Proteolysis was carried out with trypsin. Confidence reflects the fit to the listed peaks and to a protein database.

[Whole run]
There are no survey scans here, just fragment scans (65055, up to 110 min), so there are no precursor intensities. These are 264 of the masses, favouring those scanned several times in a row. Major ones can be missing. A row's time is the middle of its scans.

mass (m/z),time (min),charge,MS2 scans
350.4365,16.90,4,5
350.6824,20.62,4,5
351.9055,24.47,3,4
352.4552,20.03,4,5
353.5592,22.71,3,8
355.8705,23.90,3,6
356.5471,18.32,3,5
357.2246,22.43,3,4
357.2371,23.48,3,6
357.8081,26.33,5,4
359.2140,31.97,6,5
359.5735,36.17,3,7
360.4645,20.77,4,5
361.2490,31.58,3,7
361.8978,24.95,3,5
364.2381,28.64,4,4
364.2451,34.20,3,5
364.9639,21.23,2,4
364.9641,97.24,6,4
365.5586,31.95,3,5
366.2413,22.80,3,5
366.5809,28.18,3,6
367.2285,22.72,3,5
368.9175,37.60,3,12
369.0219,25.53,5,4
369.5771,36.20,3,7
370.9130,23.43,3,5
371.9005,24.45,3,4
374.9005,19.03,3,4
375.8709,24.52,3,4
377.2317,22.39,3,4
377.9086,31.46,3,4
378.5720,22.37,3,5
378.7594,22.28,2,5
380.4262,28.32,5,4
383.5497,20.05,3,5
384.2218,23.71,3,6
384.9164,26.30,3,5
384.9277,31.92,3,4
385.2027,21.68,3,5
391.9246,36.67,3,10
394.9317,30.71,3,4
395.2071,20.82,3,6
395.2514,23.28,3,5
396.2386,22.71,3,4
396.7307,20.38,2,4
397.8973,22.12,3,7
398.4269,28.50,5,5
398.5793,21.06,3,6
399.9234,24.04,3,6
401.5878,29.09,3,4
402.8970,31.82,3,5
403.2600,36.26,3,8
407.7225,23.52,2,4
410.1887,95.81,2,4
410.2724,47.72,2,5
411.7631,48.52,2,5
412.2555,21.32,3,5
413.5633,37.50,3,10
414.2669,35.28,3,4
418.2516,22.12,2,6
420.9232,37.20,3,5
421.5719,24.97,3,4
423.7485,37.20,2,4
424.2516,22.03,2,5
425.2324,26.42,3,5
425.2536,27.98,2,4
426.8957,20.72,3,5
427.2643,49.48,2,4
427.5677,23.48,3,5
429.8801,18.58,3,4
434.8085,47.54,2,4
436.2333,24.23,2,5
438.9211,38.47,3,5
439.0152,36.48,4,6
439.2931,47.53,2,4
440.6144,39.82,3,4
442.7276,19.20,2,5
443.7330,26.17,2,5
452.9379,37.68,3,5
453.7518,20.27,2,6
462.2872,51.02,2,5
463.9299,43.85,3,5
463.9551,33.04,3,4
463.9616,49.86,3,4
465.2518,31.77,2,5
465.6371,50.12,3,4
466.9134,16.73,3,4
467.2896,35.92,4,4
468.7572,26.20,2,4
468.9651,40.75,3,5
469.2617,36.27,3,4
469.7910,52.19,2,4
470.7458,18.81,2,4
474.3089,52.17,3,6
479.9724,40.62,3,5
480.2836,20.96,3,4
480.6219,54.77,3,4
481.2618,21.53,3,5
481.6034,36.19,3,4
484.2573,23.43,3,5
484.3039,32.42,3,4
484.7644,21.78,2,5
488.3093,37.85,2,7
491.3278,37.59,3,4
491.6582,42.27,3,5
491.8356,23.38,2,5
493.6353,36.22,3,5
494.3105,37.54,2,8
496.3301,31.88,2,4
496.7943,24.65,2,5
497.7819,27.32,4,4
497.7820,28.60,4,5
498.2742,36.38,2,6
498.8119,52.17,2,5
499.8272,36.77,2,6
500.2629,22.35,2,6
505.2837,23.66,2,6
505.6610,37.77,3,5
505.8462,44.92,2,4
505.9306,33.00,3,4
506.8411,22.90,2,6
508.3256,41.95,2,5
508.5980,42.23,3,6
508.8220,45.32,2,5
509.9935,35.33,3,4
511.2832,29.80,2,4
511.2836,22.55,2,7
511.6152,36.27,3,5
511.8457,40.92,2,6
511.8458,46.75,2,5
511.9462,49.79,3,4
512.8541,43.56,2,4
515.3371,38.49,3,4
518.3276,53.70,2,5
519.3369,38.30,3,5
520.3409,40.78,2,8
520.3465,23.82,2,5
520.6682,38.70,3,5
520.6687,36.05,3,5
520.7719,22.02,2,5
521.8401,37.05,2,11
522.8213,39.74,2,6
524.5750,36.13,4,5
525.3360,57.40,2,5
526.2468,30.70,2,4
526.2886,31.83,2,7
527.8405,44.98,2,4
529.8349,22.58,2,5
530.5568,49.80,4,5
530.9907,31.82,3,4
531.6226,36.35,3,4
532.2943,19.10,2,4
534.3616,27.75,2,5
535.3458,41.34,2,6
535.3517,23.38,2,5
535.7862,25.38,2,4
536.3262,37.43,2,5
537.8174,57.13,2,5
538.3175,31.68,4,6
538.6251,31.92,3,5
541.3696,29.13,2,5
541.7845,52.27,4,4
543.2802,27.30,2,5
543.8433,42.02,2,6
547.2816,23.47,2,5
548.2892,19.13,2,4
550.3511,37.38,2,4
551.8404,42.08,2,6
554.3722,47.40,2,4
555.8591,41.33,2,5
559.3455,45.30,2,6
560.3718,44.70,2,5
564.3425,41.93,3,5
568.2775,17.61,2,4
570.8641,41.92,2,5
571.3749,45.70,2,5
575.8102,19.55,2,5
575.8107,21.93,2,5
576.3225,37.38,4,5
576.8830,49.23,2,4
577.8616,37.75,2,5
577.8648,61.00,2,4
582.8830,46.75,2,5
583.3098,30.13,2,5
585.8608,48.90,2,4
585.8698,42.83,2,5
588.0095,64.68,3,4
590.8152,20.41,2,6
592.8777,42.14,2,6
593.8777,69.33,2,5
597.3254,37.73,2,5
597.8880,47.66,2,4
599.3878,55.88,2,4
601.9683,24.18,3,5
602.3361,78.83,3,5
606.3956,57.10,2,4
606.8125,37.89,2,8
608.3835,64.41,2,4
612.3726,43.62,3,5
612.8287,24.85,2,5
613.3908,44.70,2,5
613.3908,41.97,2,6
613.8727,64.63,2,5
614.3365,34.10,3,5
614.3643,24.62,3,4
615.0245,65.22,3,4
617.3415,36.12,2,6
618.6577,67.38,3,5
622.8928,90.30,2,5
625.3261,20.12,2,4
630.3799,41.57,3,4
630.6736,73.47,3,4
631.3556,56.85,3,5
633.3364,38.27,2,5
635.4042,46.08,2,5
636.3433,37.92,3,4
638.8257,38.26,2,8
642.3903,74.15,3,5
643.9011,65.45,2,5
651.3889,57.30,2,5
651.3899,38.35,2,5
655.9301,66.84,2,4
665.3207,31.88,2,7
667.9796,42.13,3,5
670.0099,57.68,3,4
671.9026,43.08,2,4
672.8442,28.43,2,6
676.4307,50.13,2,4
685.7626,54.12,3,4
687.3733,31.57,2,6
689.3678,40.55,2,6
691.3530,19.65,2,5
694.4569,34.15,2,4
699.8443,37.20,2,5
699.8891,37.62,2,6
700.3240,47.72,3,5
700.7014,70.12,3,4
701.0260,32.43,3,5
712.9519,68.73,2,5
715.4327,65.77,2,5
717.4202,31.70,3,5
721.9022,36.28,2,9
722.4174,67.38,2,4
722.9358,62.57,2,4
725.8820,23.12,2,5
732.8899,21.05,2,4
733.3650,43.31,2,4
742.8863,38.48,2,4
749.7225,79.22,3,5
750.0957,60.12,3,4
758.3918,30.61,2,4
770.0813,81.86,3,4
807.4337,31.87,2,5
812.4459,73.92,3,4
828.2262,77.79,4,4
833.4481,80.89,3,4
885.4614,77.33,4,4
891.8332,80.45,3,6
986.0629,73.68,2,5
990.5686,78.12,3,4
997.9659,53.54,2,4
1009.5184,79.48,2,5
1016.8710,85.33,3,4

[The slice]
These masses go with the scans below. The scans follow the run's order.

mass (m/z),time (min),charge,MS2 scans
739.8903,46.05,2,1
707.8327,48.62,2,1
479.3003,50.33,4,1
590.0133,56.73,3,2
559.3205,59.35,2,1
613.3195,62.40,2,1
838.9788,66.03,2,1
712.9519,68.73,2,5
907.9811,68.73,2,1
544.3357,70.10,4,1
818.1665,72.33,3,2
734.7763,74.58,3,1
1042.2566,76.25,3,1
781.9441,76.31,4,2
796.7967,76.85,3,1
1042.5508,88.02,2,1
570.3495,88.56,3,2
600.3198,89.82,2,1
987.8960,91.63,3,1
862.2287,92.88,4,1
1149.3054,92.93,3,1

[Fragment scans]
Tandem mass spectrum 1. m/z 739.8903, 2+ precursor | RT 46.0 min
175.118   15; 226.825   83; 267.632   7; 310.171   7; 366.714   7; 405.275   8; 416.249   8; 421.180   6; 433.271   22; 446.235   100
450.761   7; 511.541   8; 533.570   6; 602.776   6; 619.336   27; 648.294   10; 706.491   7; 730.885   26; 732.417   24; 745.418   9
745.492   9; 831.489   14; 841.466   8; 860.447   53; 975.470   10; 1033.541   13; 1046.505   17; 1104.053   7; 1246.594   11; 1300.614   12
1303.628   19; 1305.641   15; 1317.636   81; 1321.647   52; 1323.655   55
Peptide: [TMTpro]-QADLVSDAAER
Match confidence: confident
Peak annotations:
y1	175.118
a1	405.275
b1	433.271
y4	446.235
b3	619.336
y6	648.294
parent-H2O++	730.885
b4	732.417
b5	831.489
y8	860.447
y9	975.470
b7	1033.541
y10	1046.505

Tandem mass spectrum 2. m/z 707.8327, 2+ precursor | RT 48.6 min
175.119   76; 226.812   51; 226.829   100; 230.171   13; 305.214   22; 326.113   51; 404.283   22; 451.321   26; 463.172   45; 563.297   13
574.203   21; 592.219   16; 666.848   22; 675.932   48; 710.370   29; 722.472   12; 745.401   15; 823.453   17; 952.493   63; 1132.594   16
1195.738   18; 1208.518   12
Peptide: [TMTpro]-EEFLEHC[Trioxidation]R
Match confidence: fairly confident
Peak annotations:
y1	175.119
cleaved tag	305.214
y2	326.113
y3	463.172
b2	563.297
y4-H2O	574.203
y4	592.219
b3	710.370
b4	823.453
b5	952.493

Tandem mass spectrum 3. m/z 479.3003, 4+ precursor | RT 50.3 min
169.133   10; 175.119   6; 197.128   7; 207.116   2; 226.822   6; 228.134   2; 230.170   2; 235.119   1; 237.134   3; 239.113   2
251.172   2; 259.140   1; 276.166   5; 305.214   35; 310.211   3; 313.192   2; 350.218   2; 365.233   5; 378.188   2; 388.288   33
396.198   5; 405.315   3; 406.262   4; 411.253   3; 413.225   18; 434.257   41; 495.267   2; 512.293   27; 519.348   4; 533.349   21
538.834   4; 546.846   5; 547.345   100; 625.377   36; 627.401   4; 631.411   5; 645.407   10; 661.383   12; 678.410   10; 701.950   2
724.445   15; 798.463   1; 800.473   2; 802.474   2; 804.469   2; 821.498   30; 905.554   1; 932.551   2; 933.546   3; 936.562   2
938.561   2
Peptide: [TMTpro]-ELNK[TMTpro]PVIVHTR
Match confidence: confident
Peak annotations:
internal-PV-CO	169.133
y1	175.119
internal-PV	197.128
y3++	207.116
internal-LN	228.134
internal-VH	237.134
internal-HT	239.113
y2-NH3	259.140
y2	276.166
cleaved tag	305.214
internal-PVI	310.211
y5++	313.192
internal-IVH	350.218
y3-NH3	396.198
a1	406.262
y7++	411.253
y3	413.225
b1	434.257
y4-NH3	495.267
y4	512.293
a2	519.348
b4-NH3++	538.834
b2	547.345
y5	625.377
y8++	627.401
b6++	645.407
b3	661.383
b7++	701.950
y6	724.445
y7-NH3	804.469
y7	821.498

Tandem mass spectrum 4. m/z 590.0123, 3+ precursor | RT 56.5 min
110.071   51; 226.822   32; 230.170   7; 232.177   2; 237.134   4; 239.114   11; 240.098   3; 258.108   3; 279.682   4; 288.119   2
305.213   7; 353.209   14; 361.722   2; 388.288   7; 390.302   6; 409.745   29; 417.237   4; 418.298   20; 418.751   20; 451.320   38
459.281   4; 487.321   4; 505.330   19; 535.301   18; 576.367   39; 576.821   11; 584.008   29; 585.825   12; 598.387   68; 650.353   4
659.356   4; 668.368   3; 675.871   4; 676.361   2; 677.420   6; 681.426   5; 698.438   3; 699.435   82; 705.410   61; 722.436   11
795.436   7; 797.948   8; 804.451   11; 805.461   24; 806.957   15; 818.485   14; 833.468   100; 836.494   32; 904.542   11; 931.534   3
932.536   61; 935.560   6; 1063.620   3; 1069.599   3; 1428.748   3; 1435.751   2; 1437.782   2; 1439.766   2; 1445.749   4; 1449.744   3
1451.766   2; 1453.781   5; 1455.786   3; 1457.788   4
Peptide: [TMTpro]-LSAEQVHTFK[TMTpro]
Match confidence: confident
Peak annotations:
immonium H	110.071
internal-VH	237.134
internal-HT	239.114
internal-EQ-H2O	240.098
internal-EQ	258.108
internal-SAE	288.119
cleaved tag	305.213
a1	390.302
y4-H2O++	409.745
b1	418.298
y4++	418.751
y1	451.320
y5-H2O++	459.281
b2-H2O	487.321
b2	505.330
b7++	535.301
b3	576.367
b8-H2O++	576.821
parent-H2O+++	584.008
b8++	585.825
y2	598.387
b9-H2O++	650.353
b9++	659.356
y9++	675.871
y3-H2O	681.426
y3	699.435
b4	705.410
y4-H2O	818.485
b5	833.468
y4	836.494
a6	904.542
b6	932.536
y5	935.560
y6	1063.620
b7	1069.599

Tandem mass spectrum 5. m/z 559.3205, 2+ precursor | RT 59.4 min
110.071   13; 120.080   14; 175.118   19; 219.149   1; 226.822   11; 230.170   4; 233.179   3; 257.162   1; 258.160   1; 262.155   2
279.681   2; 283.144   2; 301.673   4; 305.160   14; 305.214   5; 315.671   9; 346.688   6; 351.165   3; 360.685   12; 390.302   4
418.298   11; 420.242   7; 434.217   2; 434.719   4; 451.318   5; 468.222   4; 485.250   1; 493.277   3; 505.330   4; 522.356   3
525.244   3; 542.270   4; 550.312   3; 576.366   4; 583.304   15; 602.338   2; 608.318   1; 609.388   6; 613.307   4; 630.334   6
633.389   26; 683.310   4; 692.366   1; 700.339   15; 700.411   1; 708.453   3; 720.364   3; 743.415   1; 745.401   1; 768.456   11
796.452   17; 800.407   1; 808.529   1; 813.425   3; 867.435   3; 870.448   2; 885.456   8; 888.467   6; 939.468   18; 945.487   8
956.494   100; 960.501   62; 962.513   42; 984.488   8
Peptide: [TMTpro]-ISAGYFR
Match confidence: confident
Peak annotations:
immonium F	120.080
y1	175.118
y2-NH3	305.160
cleaved tag	305.214
a1	390.302
b1	418.298
y3-NH3	468.222
y3	485.250
b2	505.330
y4-NH3	525.244
y4	542.270
parent-H2O++	550.312
b3	576.366
y5	613.307
b4	633.389
y6-NH3	683.310
y6	700.339
a5	768.456
b5	796.452

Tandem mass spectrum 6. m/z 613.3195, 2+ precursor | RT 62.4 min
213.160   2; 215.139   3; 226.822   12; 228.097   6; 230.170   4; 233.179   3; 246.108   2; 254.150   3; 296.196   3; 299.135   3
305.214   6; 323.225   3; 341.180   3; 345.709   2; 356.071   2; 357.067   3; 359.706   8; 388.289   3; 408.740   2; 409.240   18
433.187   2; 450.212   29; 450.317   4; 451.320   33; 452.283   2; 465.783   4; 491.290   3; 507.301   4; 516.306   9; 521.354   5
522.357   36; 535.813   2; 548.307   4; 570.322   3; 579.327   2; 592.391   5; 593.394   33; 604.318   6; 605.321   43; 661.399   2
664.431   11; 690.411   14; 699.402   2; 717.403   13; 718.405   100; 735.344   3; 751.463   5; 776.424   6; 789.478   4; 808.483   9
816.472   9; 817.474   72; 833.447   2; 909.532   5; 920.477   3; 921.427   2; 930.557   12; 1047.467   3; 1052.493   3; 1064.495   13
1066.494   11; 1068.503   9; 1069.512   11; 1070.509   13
Peptide: [TMTpro]-WGLDGSMR
Match confidence: fairly confident
Peak annotations:
cleaved tag	305.214
y4-NH3	433.187
y4	450.212
b1	491.290
parent-H2O++	604.318
b3	661.399
y7	735.344
b4	776.424
b5	833.447
b6	920.477

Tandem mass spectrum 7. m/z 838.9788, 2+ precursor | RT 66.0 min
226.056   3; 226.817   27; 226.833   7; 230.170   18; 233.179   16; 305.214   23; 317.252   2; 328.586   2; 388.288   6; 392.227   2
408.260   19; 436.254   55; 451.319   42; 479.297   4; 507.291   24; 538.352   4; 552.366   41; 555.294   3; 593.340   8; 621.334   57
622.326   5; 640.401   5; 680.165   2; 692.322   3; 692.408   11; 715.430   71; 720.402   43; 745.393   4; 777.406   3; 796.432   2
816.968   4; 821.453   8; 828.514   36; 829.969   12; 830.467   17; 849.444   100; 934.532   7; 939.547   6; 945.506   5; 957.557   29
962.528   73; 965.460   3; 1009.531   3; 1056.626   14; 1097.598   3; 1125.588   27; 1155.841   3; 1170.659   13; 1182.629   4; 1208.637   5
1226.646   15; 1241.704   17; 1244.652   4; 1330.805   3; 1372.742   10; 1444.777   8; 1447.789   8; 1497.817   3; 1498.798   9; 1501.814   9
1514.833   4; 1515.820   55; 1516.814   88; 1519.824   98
Peptide: [TMTpro]-MANVEIYTK[TMTpro]
Match confidence: confident
Peak annotations:
cleaved tag	305.214
a1	408.260
b1	436.254
y1	451.319
a2	479.297
b2	507.291
y2	552.366
a3	593.340
b3	621.334
a4	692.408
y3	715.430
b4	720.402
a5	821.453
y4	828.514
parent-H2O++	829.969
parent-NH3++	830.467
b5	849.444
a6	934.532
y5-H2O	939.547
b6-NH3	945.506
y5	957.557
b6	962.528
y6	1056.626
a7	1097.598
b7	1125.588
y7	1170.659
b8-H2O	1208.637
b8	1226.646
y8	1241.704

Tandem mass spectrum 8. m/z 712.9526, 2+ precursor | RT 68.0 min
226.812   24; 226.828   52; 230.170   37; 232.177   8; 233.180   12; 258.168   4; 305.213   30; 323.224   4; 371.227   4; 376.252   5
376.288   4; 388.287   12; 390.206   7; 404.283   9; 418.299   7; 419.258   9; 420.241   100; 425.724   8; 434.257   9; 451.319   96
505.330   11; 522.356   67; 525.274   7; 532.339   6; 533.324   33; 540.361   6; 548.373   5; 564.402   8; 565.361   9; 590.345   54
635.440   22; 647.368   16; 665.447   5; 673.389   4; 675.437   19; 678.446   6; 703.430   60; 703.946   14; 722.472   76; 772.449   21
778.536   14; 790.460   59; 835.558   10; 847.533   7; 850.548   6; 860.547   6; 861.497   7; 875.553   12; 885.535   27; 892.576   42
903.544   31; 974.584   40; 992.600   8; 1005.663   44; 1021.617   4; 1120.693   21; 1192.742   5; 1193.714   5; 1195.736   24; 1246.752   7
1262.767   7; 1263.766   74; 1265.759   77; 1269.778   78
Peptide: [TMTpro]-DIGISIAK[TMTpro]
Match confidence: confident
Peak annotations:
cleaved tag	305.213
internal-IGIS	371.227
b1	420.241
y1	451.319
a2	505.330
y2	522.356
b2	533.324
b3	590.345
y3	635.440
a4	675.437
b4	703.430
parent-H2O++	703.946
y4	722.472
b5-H2O	772.449
b5	790.460
y5	835.558
y6-NH3	875.553
b6-H2O	885.535
y6	892.576
b6	903.544
b7	974.584
y7	1005.663

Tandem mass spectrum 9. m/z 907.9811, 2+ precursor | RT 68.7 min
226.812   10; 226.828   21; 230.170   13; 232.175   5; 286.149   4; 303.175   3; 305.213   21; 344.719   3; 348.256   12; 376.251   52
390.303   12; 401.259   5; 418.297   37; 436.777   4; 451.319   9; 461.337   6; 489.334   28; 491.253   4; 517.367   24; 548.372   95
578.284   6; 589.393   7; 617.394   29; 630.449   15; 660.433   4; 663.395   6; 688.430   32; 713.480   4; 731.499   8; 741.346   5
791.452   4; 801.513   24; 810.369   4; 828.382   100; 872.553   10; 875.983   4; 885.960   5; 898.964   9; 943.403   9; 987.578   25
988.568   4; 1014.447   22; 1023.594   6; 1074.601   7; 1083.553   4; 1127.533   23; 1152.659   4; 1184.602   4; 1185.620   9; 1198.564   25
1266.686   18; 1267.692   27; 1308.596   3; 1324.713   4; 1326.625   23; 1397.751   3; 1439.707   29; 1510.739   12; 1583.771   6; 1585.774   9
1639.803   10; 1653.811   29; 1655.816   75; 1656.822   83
Peptide: [TMTpro]-ALQAIADSYSSTQR
Match confidence: confident
Peak annotations:
y2-NH3	286.149
y2	303.175
cleaved tag	305.213
a1	348.256
b1	376.251
a2	461.337
b2	489.334
y4	491.253
y5	578.284
a3	589.393
b3	617.394
a4	660.433
b4	688.430
y6	741.346
b5	801.513
y7-H2O	810.369
y7	828.382
b6	872.553
parent-H2O++	898.964
y8	943.403
b7	987.578
y9	1014.447
b8	1074.601
y10	1127.533
y11	1198.564
b10	1324.713
y12	1326.625
y13	1439.707

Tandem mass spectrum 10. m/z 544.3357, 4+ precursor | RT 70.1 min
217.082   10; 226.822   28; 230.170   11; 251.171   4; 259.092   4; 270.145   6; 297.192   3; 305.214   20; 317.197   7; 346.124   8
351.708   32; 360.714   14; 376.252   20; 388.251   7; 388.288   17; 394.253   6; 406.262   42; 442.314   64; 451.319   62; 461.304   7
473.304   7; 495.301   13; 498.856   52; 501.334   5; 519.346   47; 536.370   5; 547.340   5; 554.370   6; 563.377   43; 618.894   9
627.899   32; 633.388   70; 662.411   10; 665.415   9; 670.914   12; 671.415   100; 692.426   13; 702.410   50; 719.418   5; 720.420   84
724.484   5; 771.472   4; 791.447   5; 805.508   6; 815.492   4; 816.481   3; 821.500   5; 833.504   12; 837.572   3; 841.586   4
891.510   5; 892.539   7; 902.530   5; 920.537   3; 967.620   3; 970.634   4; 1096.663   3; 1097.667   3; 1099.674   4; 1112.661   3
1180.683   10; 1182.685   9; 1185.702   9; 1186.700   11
Peptide: [TMTpro]-TLNSLSEELK[TMTpro]K[TMTpro]
Match confidence: confident
Peak annotations:
internal-SE	217.082
internal-EE	259.092
cleaved tag	305.214
internal-SEE	346.124
b1	406.262
y2++	442.314
y1	451.319
y3++	498.856
b2-H2O	501.334
b2	519.346
y4-H2O++	554.370
y4++	563.377
y5-H2O++	618.894
y5++	627.899
b3	633.388
y6-H2O++	662.411
y6++	671.415
a4	692.426
b4-H2O	702.410
b4	720.420
y8++	771.472
a5	805.508
b5-H2O	815.492
b5-NH3	816.481
b5	833.504
a6	892.539
b6-H2O	902.530
b6	920.537

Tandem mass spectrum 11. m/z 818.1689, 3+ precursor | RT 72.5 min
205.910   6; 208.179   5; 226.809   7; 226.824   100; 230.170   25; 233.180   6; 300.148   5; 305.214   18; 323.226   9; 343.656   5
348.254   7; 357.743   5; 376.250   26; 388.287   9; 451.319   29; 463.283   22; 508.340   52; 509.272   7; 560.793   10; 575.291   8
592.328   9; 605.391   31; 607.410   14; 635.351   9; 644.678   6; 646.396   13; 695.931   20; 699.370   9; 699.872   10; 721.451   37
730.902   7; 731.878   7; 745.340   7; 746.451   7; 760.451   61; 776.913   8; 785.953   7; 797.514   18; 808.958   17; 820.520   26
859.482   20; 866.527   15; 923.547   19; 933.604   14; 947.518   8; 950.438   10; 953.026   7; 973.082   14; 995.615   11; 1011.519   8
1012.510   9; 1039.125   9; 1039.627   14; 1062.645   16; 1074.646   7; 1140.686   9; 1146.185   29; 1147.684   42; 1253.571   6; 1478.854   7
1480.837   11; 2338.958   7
Peptide: [TMTpro]-ASPALDK[TMTpro]VEIVNVGK[TMTpro]
Match confidence: leaning
Could also be: [TMTpro]-ASPALDK[TMTpro]VELVNVGK[TMTpro] - doubtful
Leucine and isoleucine cannot be told apart here.
Peak annotations (best match):
cleaved tag	305.214
a1	348.254
b1	376.250
y1	451.319
b2	463.283
y2	508.340
y3	607.410
b7++	646.396
b8++	695.931
y4	721.451
b9++	760.451
y9++	797.514
y5	820.520
b6	859.482
b11++	866.527
b12++	923.547
y6	933.604
b13++	973.082
y13++	995.615
y14++	1039.125
y14++ M+1	1039.627
y7	1062.645

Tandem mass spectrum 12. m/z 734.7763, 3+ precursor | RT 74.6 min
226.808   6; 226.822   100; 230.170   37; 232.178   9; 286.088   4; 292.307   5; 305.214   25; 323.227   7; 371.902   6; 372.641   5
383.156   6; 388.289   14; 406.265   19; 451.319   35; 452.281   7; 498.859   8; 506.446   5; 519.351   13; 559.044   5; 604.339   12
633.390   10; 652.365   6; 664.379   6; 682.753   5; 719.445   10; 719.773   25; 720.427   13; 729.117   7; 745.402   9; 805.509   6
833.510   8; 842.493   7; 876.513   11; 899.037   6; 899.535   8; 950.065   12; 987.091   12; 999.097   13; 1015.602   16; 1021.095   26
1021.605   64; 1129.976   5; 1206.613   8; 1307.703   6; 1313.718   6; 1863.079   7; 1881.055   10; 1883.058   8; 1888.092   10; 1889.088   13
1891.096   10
Against scan 10, the neutral mass is about 27.99 Da heavier. Recurring here: that scan's b1, b2, b3, b4, b5, y1 and y3++.
Peptide: [TMTpro]-TLNSLS[Formyl]EELK[TMTpro]K[TMTpro]
Match confidence: fairly confident
Peak annotations:
cleaved tag	305.214
b1	406.265
y1	451.319
y3++	498.859
b2	519.351
b3	633.390
b4	720.427
a5	805.509
b5	833.510
y9++	842.493
b10++	876.513
y10++	899.037
y10++ M+1	899.535
b8	1206.613

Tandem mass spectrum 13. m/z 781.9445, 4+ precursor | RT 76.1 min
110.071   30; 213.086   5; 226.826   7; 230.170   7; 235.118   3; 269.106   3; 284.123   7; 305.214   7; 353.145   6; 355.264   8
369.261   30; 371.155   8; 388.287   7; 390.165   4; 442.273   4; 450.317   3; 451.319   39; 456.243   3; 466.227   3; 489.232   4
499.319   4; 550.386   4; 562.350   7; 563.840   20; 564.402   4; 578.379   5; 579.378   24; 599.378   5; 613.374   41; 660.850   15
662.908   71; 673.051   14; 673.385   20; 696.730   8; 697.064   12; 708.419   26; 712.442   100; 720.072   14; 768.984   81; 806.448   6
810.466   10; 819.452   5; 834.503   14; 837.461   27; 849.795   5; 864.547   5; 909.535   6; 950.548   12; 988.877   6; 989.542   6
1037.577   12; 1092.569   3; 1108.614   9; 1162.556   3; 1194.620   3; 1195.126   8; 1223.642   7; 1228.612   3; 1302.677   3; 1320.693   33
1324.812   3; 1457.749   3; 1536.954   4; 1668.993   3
Peptide: [TMTpro]-K[TMTpro]PYEVVVLMHPDASLEEQK[TMTpro]
Match confidence: confident
Peak annotations:
immonium H	110.071
internal-PD	213.086
internal-HP	235.118
internal-MH	269.106
internal-PDA	284.123
cleaved tag	305.214
b1++	369.261
internal-PDAS	371.155
internal-PYE	390.165
y1	451.319
internal-PYEV	489.232
b3++	499.319
y2-NH3	562.350
b4++	563.840
y2	579.378
b5++	613.374
y9++	660.850
b6++	662.908
b12+++	673.051
b12+++ M+1	673.385
b13+++	696.730
b13+++ M+1	697.064
y3	708.419
b7++	712.442
b8++	768.984
b16+++	806.448
y4-H2O	819.452
b9++	834.503
y4	837.461
y5	950.548
y6	1037.577
y7	1108.614
y18++	1194.620
y18++ M+1	1195.126
y8	1223.642
y9-H2O	1302.677
y9	1320.693
b6	1324.812
y10	1457.749
b8	1536.954

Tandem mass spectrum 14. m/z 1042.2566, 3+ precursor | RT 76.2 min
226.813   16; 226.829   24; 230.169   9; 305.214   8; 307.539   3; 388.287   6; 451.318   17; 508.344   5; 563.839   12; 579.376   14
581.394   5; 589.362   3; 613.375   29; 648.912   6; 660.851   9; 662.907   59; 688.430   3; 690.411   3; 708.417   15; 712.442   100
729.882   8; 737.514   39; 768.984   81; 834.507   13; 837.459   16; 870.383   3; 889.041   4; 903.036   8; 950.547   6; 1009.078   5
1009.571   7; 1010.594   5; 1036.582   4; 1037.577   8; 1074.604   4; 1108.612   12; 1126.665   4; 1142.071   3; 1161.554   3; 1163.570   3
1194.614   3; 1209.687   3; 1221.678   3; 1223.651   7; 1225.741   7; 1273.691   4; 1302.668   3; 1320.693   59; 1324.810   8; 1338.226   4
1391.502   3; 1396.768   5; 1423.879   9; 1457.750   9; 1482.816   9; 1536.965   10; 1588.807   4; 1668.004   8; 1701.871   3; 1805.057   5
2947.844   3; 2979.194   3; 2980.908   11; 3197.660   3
Same neutral mass as scan 13, in a different charge state and at about the same time. Shared peaks include scan 13's y5, y6, y7, y8, y9, y9++, y10 and y18++.
Peptide: [TMTpro]-K[TMTpro]PYEVVVLMHPDASLEEQK[TMTpro]
Match confidence: confident
Peak annotations:
cleaved tag	305.214
y1	451.318
b4++	563.839
y2	579.376
b5++	613.375
y9++	660.851
b6++	662.907
y3-H2O	690.411
y3	708.417
b7++	712.442
b1	737.514
b8++	768.984
b9++	834.507
y4	837.459
b10++	903.036
y5	950.547
b12++	1009.078
b12++ M+1	1009.571
parent-NH3+++	1036.582
y6	1037.577
y7	1108.612
b4	1126.665
y18++	1194.614
y8	1223.651
b5	1225.741
b17++	1273.691
y9-H2O	1302.668
y9	1320.693
b6	1324.810
b7	1423.879
y10	1457.750
b8	1536.965
y11	1588.807
b9	1668.004
y12	1701.871
b10	1805.057

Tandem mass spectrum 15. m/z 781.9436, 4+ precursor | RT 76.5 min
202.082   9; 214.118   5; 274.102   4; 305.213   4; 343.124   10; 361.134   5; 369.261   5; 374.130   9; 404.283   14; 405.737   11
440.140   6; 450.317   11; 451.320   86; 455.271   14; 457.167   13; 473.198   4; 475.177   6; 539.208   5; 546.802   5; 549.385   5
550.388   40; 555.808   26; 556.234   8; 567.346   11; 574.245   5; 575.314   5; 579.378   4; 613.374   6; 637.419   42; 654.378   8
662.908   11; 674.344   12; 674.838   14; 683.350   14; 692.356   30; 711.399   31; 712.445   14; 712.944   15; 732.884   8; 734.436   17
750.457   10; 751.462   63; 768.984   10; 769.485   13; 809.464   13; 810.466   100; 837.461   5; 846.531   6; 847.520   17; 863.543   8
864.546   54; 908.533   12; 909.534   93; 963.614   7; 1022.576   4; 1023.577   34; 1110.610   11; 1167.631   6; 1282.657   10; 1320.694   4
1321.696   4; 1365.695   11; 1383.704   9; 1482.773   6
The same neutral mass as scan 14, in a different charge state and at about the same time. The peaks in common include scan 14's b5++, b6++, b7++, b8++, y1, y2, y4 and y9.
Peptide: [TMTpro]-K[TMTpro]PYEVVVLMHPDASLEEQK[TMTpro]
Match confidence: fairly confident
Peak annotations:
cleaved tag	305.213
b1++	369.261
y1	451.320
y2	579.378
b5++	613.374
b6++	662.908
b7++	712.445
b7++ M+1	712.944
b8++	768.984
b8++ M+1	769.485
y4	837.461
y9	1320.694
y9 M+1	1321.696
Likely interfering peptide: [TMTpro]-VYSGVVNSGDTVLNSVK[TMTpro]/3 at m/z 782.77, with y2 550.388, b2 567.346, y3 637.419, b3 654.378, b4 711.399, y4 751.462, b5 810.466, y5 864.546, b6 909.534, y6 963.614, b7 1023.577, b8 1110.610, b9 1167.631, b10 1282.657, b11 1383.704, b12 1482.773

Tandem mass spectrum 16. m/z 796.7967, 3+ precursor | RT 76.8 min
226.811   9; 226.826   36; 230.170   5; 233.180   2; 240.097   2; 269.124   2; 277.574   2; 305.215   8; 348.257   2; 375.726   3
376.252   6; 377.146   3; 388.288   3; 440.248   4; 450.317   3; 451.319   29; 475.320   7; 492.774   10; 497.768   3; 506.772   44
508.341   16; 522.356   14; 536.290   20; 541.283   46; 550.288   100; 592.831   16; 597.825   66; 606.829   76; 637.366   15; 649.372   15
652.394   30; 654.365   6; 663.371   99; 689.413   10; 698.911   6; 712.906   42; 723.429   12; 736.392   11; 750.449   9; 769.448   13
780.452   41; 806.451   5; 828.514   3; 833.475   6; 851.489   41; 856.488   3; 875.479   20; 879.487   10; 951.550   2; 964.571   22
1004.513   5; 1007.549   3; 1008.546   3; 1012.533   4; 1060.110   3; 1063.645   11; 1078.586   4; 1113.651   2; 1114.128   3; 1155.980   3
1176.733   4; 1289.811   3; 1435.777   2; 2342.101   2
Peptide: [TMTpro]-AVVN[Deamidated]GEHSLLVLAGAGSGK[TMTpro]
Match confidence: confident
Peak annotations:
cleaved tag	305.215
a1	348.257
b1	376.252
y1	451.319
b2	475.320
b7-H2O++	497.768
b7++	506.772
y2	508.341
b8-H2O++	541.283
b8++	550.288
b9-H2O++	597.825
b9++	606.829
y4	652.394
b10-H2O++	654.365
b10++	663.371
b4	689.413
b11++	712.906
y5	723.429
b12++	769.448
y6	780.452
b14++	833.475
y7	851.489
b6	875.479
y8	964.571
b7	1012.533
y9	1063.645
y10	1176.733
y11	1289.811

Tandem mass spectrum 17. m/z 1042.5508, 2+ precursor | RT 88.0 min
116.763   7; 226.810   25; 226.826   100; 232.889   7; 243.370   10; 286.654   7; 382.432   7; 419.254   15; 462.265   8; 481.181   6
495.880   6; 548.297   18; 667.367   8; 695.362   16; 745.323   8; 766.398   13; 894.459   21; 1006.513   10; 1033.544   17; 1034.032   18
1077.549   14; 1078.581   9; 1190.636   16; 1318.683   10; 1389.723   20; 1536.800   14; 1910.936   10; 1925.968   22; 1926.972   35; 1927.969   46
Peptide: [TMTpro]-NEFAQLASTINESLSR
Match confidence: confident
Peak annotations:
b1	419.254
y4	462.265
b2	548.297
a3	667.367
b3	695.362
b4	766.398
b5	894.459
y9	1006.513
parent-H2O++	1033.544
parent-NH3++	1034.032
y10	1077.549
b7	1078.581
y11	1190.636
y12	1318.683
y13	1389.723
y14	1536.800

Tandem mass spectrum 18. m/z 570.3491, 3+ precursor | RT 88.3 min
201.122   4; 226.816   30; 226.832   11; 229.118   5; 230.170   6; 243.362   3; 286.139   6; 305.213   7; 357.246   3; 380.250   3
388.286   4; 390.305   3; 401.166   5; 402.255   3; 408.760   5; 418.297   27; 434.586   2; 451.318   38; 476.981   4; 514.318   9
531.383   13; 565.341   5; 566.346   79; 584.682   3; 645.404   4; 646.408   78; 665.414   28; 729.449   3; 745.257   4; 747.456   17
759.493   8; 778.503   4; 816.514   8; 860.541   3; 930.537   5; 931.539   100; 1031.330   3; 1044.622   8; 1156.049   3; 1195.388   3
Peptide: [TMTpro]-ILDLGDLVDK[TMTpro]
Match confidence: fairly confident
Could also be: [TMTpro]-ILDIGDLVDK[TMTpro] - doubtful
Leucine and isoleucine cannot be told apart here.
Peak annotations (best match):
internal-LD-CO	201.122
internal-LD	229.118
internal-DLG	286.139
cleaved tag	305.213
a1	390.305
internal-DLGD	401.166
b1	418.297
y1	451.318
b2	531.383
y2	566.346
b3	646.408
y3	665.414
b4	759.493
y4	778.503
b5	816.514
b6	931.539
b7	1044.622

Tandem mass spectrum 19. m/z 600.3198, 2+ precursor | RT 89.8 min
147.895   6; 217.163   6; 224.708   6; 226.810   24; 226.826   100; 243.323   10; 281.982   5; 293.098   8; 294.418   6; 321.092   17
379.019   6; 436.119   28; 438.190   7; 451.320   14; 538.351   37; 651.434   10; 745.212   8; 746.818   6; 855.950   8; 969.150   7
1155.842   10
Peptide: not identified

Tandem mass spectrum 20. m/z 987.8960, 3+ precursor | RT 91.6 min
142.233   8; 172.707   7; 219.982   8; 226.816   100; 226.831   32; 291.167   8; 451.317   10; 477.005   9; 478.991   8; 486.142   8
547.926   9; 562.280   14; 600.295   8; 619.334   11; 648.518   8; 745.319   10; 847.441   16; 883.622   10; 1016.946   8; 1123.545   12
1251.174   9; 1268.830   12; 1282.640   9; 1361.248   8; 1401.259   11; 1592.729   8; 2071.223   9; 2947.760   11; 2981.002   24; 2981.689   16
Peptide: [TMTpro]-AQDEVFEALESAVQASVK[TMTpro]K[TMTpro]
Match confidence: fairly confident
Peak annotations:
y1	451.317
b3	619.334
b5	847.441
y2	883.622
b7	1123.545
y6	1268.830

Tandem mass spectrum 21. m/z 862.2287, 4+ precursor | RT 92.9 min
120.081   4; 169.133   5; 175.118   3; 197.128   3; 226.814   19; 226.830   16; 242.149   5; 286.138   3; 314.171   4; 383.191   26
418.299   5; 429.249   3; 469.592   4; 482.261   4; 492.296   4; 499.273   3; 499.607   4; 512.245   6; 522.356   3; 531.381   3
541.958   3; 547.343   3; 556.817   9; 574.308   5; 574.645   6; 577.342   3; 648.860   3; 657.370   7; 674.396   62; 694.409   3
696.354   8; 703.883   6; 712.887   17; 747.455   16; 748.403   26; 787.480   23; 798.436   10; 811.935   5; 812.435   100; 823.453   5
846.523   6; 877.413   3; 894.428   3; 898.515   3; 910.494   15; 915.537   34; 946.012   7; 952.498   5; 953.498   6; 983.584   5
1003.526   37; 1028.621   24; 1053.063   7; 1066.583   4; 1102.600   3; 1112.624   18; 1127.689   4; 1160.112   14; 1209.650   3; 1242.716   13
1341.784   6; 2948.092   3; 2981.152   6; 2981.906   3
Peptide: [TMTpro]-IITDVHEPSQAQPVADVVDVIQLPAFLAR
Match confidence: confident
Peak annotations:
immonium F	120.081
internal-PV-CO	169.133
y1	175.118
internal-PV	197.128
internal-IQ	242.149
internal-VAD	286.138
internal-DVV	314.171
internal-PVAD	383.191
b1	418.299
internal-LPAF	429.249
internal-PVADV	482.261
b6++	492.296
internal-PSQAQ	512.245
b2	531.381
b7++	556.817
y5	577.342
b9++	648.860
y6-NH3	657.370
y6	674.396
b10-H2O++	703.883
b10++	712.887
b4	747.455
b11++	748.403
y7	787.480
b12++	812.435
b5	846.523
y8-NH3	898.515
b14++	910.494
y8	915.537
b15++	946.012
b6	983.584
b16++	1003.526
y9	1028.621
b17++	1053.063
b18++	1102.600
b7	1112.624
y10	1127.689
b19++	1160.112
b20++	1209.650
y11	1242.716
y12	1341.784

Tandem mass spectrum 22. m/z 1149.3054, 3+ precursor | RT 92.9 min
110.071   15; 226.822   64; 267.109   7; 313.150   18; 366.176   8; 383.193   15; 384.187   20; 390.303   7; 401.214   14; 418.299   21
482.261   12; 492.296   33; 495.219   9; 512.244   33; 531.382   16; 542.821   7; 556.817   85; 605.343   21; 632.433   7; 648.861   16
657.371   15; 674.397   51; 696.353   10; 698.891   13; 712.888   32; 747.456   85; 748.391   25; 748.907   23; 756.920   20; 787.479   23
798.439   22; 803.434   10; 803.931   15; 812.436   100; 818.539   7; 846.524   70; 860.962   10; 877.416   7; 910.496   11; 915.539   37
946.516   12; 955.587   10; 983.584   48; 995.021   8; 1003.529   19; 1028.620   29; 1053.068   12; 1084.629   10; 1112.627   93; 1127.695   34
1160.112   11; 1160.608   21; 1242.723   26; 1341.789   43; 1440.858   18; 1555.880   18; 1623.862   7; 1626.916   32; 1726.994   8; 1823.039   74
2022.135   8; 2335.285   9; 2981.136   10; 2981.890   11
The same neutral mass as scan 21, in a different charge state and at about the same time. Shared peaks include that scan's b19++, y6, y7, y8, y9, y10, y11 and y12.
Peptide: [TMTpro]-IITDVHEPSQAQPVADVVDVIQLPAFLAR
Match confidence: confident
Peak annotations:
immonium H	110.071
internal-HE	267.109
internal-PSQ	313.150
internal-VHE	366.176
internal-PVAD	383.193
internal-PSQA	384.187
a1	390.303
b1	418.299
internal-PVADV	482.261
b6++	492.296
internal-PSQAQ	512.244
b2	531.382
b7++	556.817
b8++	605.343
b3	632.433
b9++	648.861
y6-NH3	657.371
y6	674.397
b10++	712.888
b4	747.456
y7	787.479
b12-H2O++	803.434
b12-H2O++ M+1	803.931
b12++	812.436
b5	846.524
b13++	860.962
b14++	910.496
y8	915.539
a6	955.587
b6	983.584
b16-NH3++	995.021
b16++	1003.529
y9	1028.620
b17++	1053.068
a7	1084.629
b7	1112.627
y10	1127.695
b19++	1160.112
b19++ M+1	1160.608
y11	1242.723
y12	1341.789
y13	1440.858
y14	1555.880
b12	1623.862
y15	1626.916
y17	1823.039
y19	2022.135

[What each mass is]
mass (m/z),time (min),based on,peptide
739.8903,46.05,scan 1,[TMTpro]-QADLVSDAAER
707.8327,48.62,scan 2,[TMTpro]-EEFLEHC[Trioxidation]R
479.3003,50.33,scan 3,[TMTpro]-ELNK[TMTpro]PVIVHTR
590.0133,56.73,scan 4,[TMTpro]-LSAEQVHTFK[TMTpro]
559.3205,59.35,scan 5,[TMTpro]-ISAGYFR
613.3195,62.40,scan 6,[TMTpro]-WGLDGSMR
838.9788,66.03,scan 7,[TMTpro]-MANVEIYTK[TMTpro]
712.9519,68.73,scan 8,[TMTpro]-DIGISIAK[TMTpro]
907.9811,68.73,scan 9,[TMTpro]-ALQAIADSYSSTQR
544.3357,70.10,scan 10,[TMTpro]-TLNSLSEELK[TMTpro]K[TMTpro]
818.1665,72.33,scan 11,[TMTpro]-ASPALDK[TMTpro]VEIVNVGK[TMTpro] (I or L uncertain)
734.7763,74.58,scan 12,[TMTpro]-TLNSLS[Formyl]EELK[TMTpro]K[TMTpro]
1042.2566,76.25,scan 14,[TMTpro]-K[TMTpro]PYEVVVLMHPDASLEEQK[TMTpro]
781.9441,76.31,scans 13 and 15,[TMTpro]-K[TMTpro]PYEVVVLMHPDASLEEQK[TMTpro]
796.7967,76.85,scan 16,[TMTpro]-AVVN[Deamidated]GEHSLLVLAGAGSGK[TMTpro]
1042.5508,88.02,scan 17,[TMTpro]-NEFAQLASTINESLSR
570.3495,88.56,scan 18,[TMTpro]-ILDLGDLVDK[TMTpro]
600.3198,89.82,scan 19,unknown
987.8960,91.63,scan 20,[TMTpro]-AQDEVFEALESAVQASVK[TMTpro]K[TMTpro]
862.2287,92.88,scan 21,[TMTpro]-IITDVHEPSQAQPVADVVDVIQLPAFLAR
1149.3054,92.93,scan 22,[TMTpro]-IITDVHEPSQAQPVADVVDVIQLPAFLAR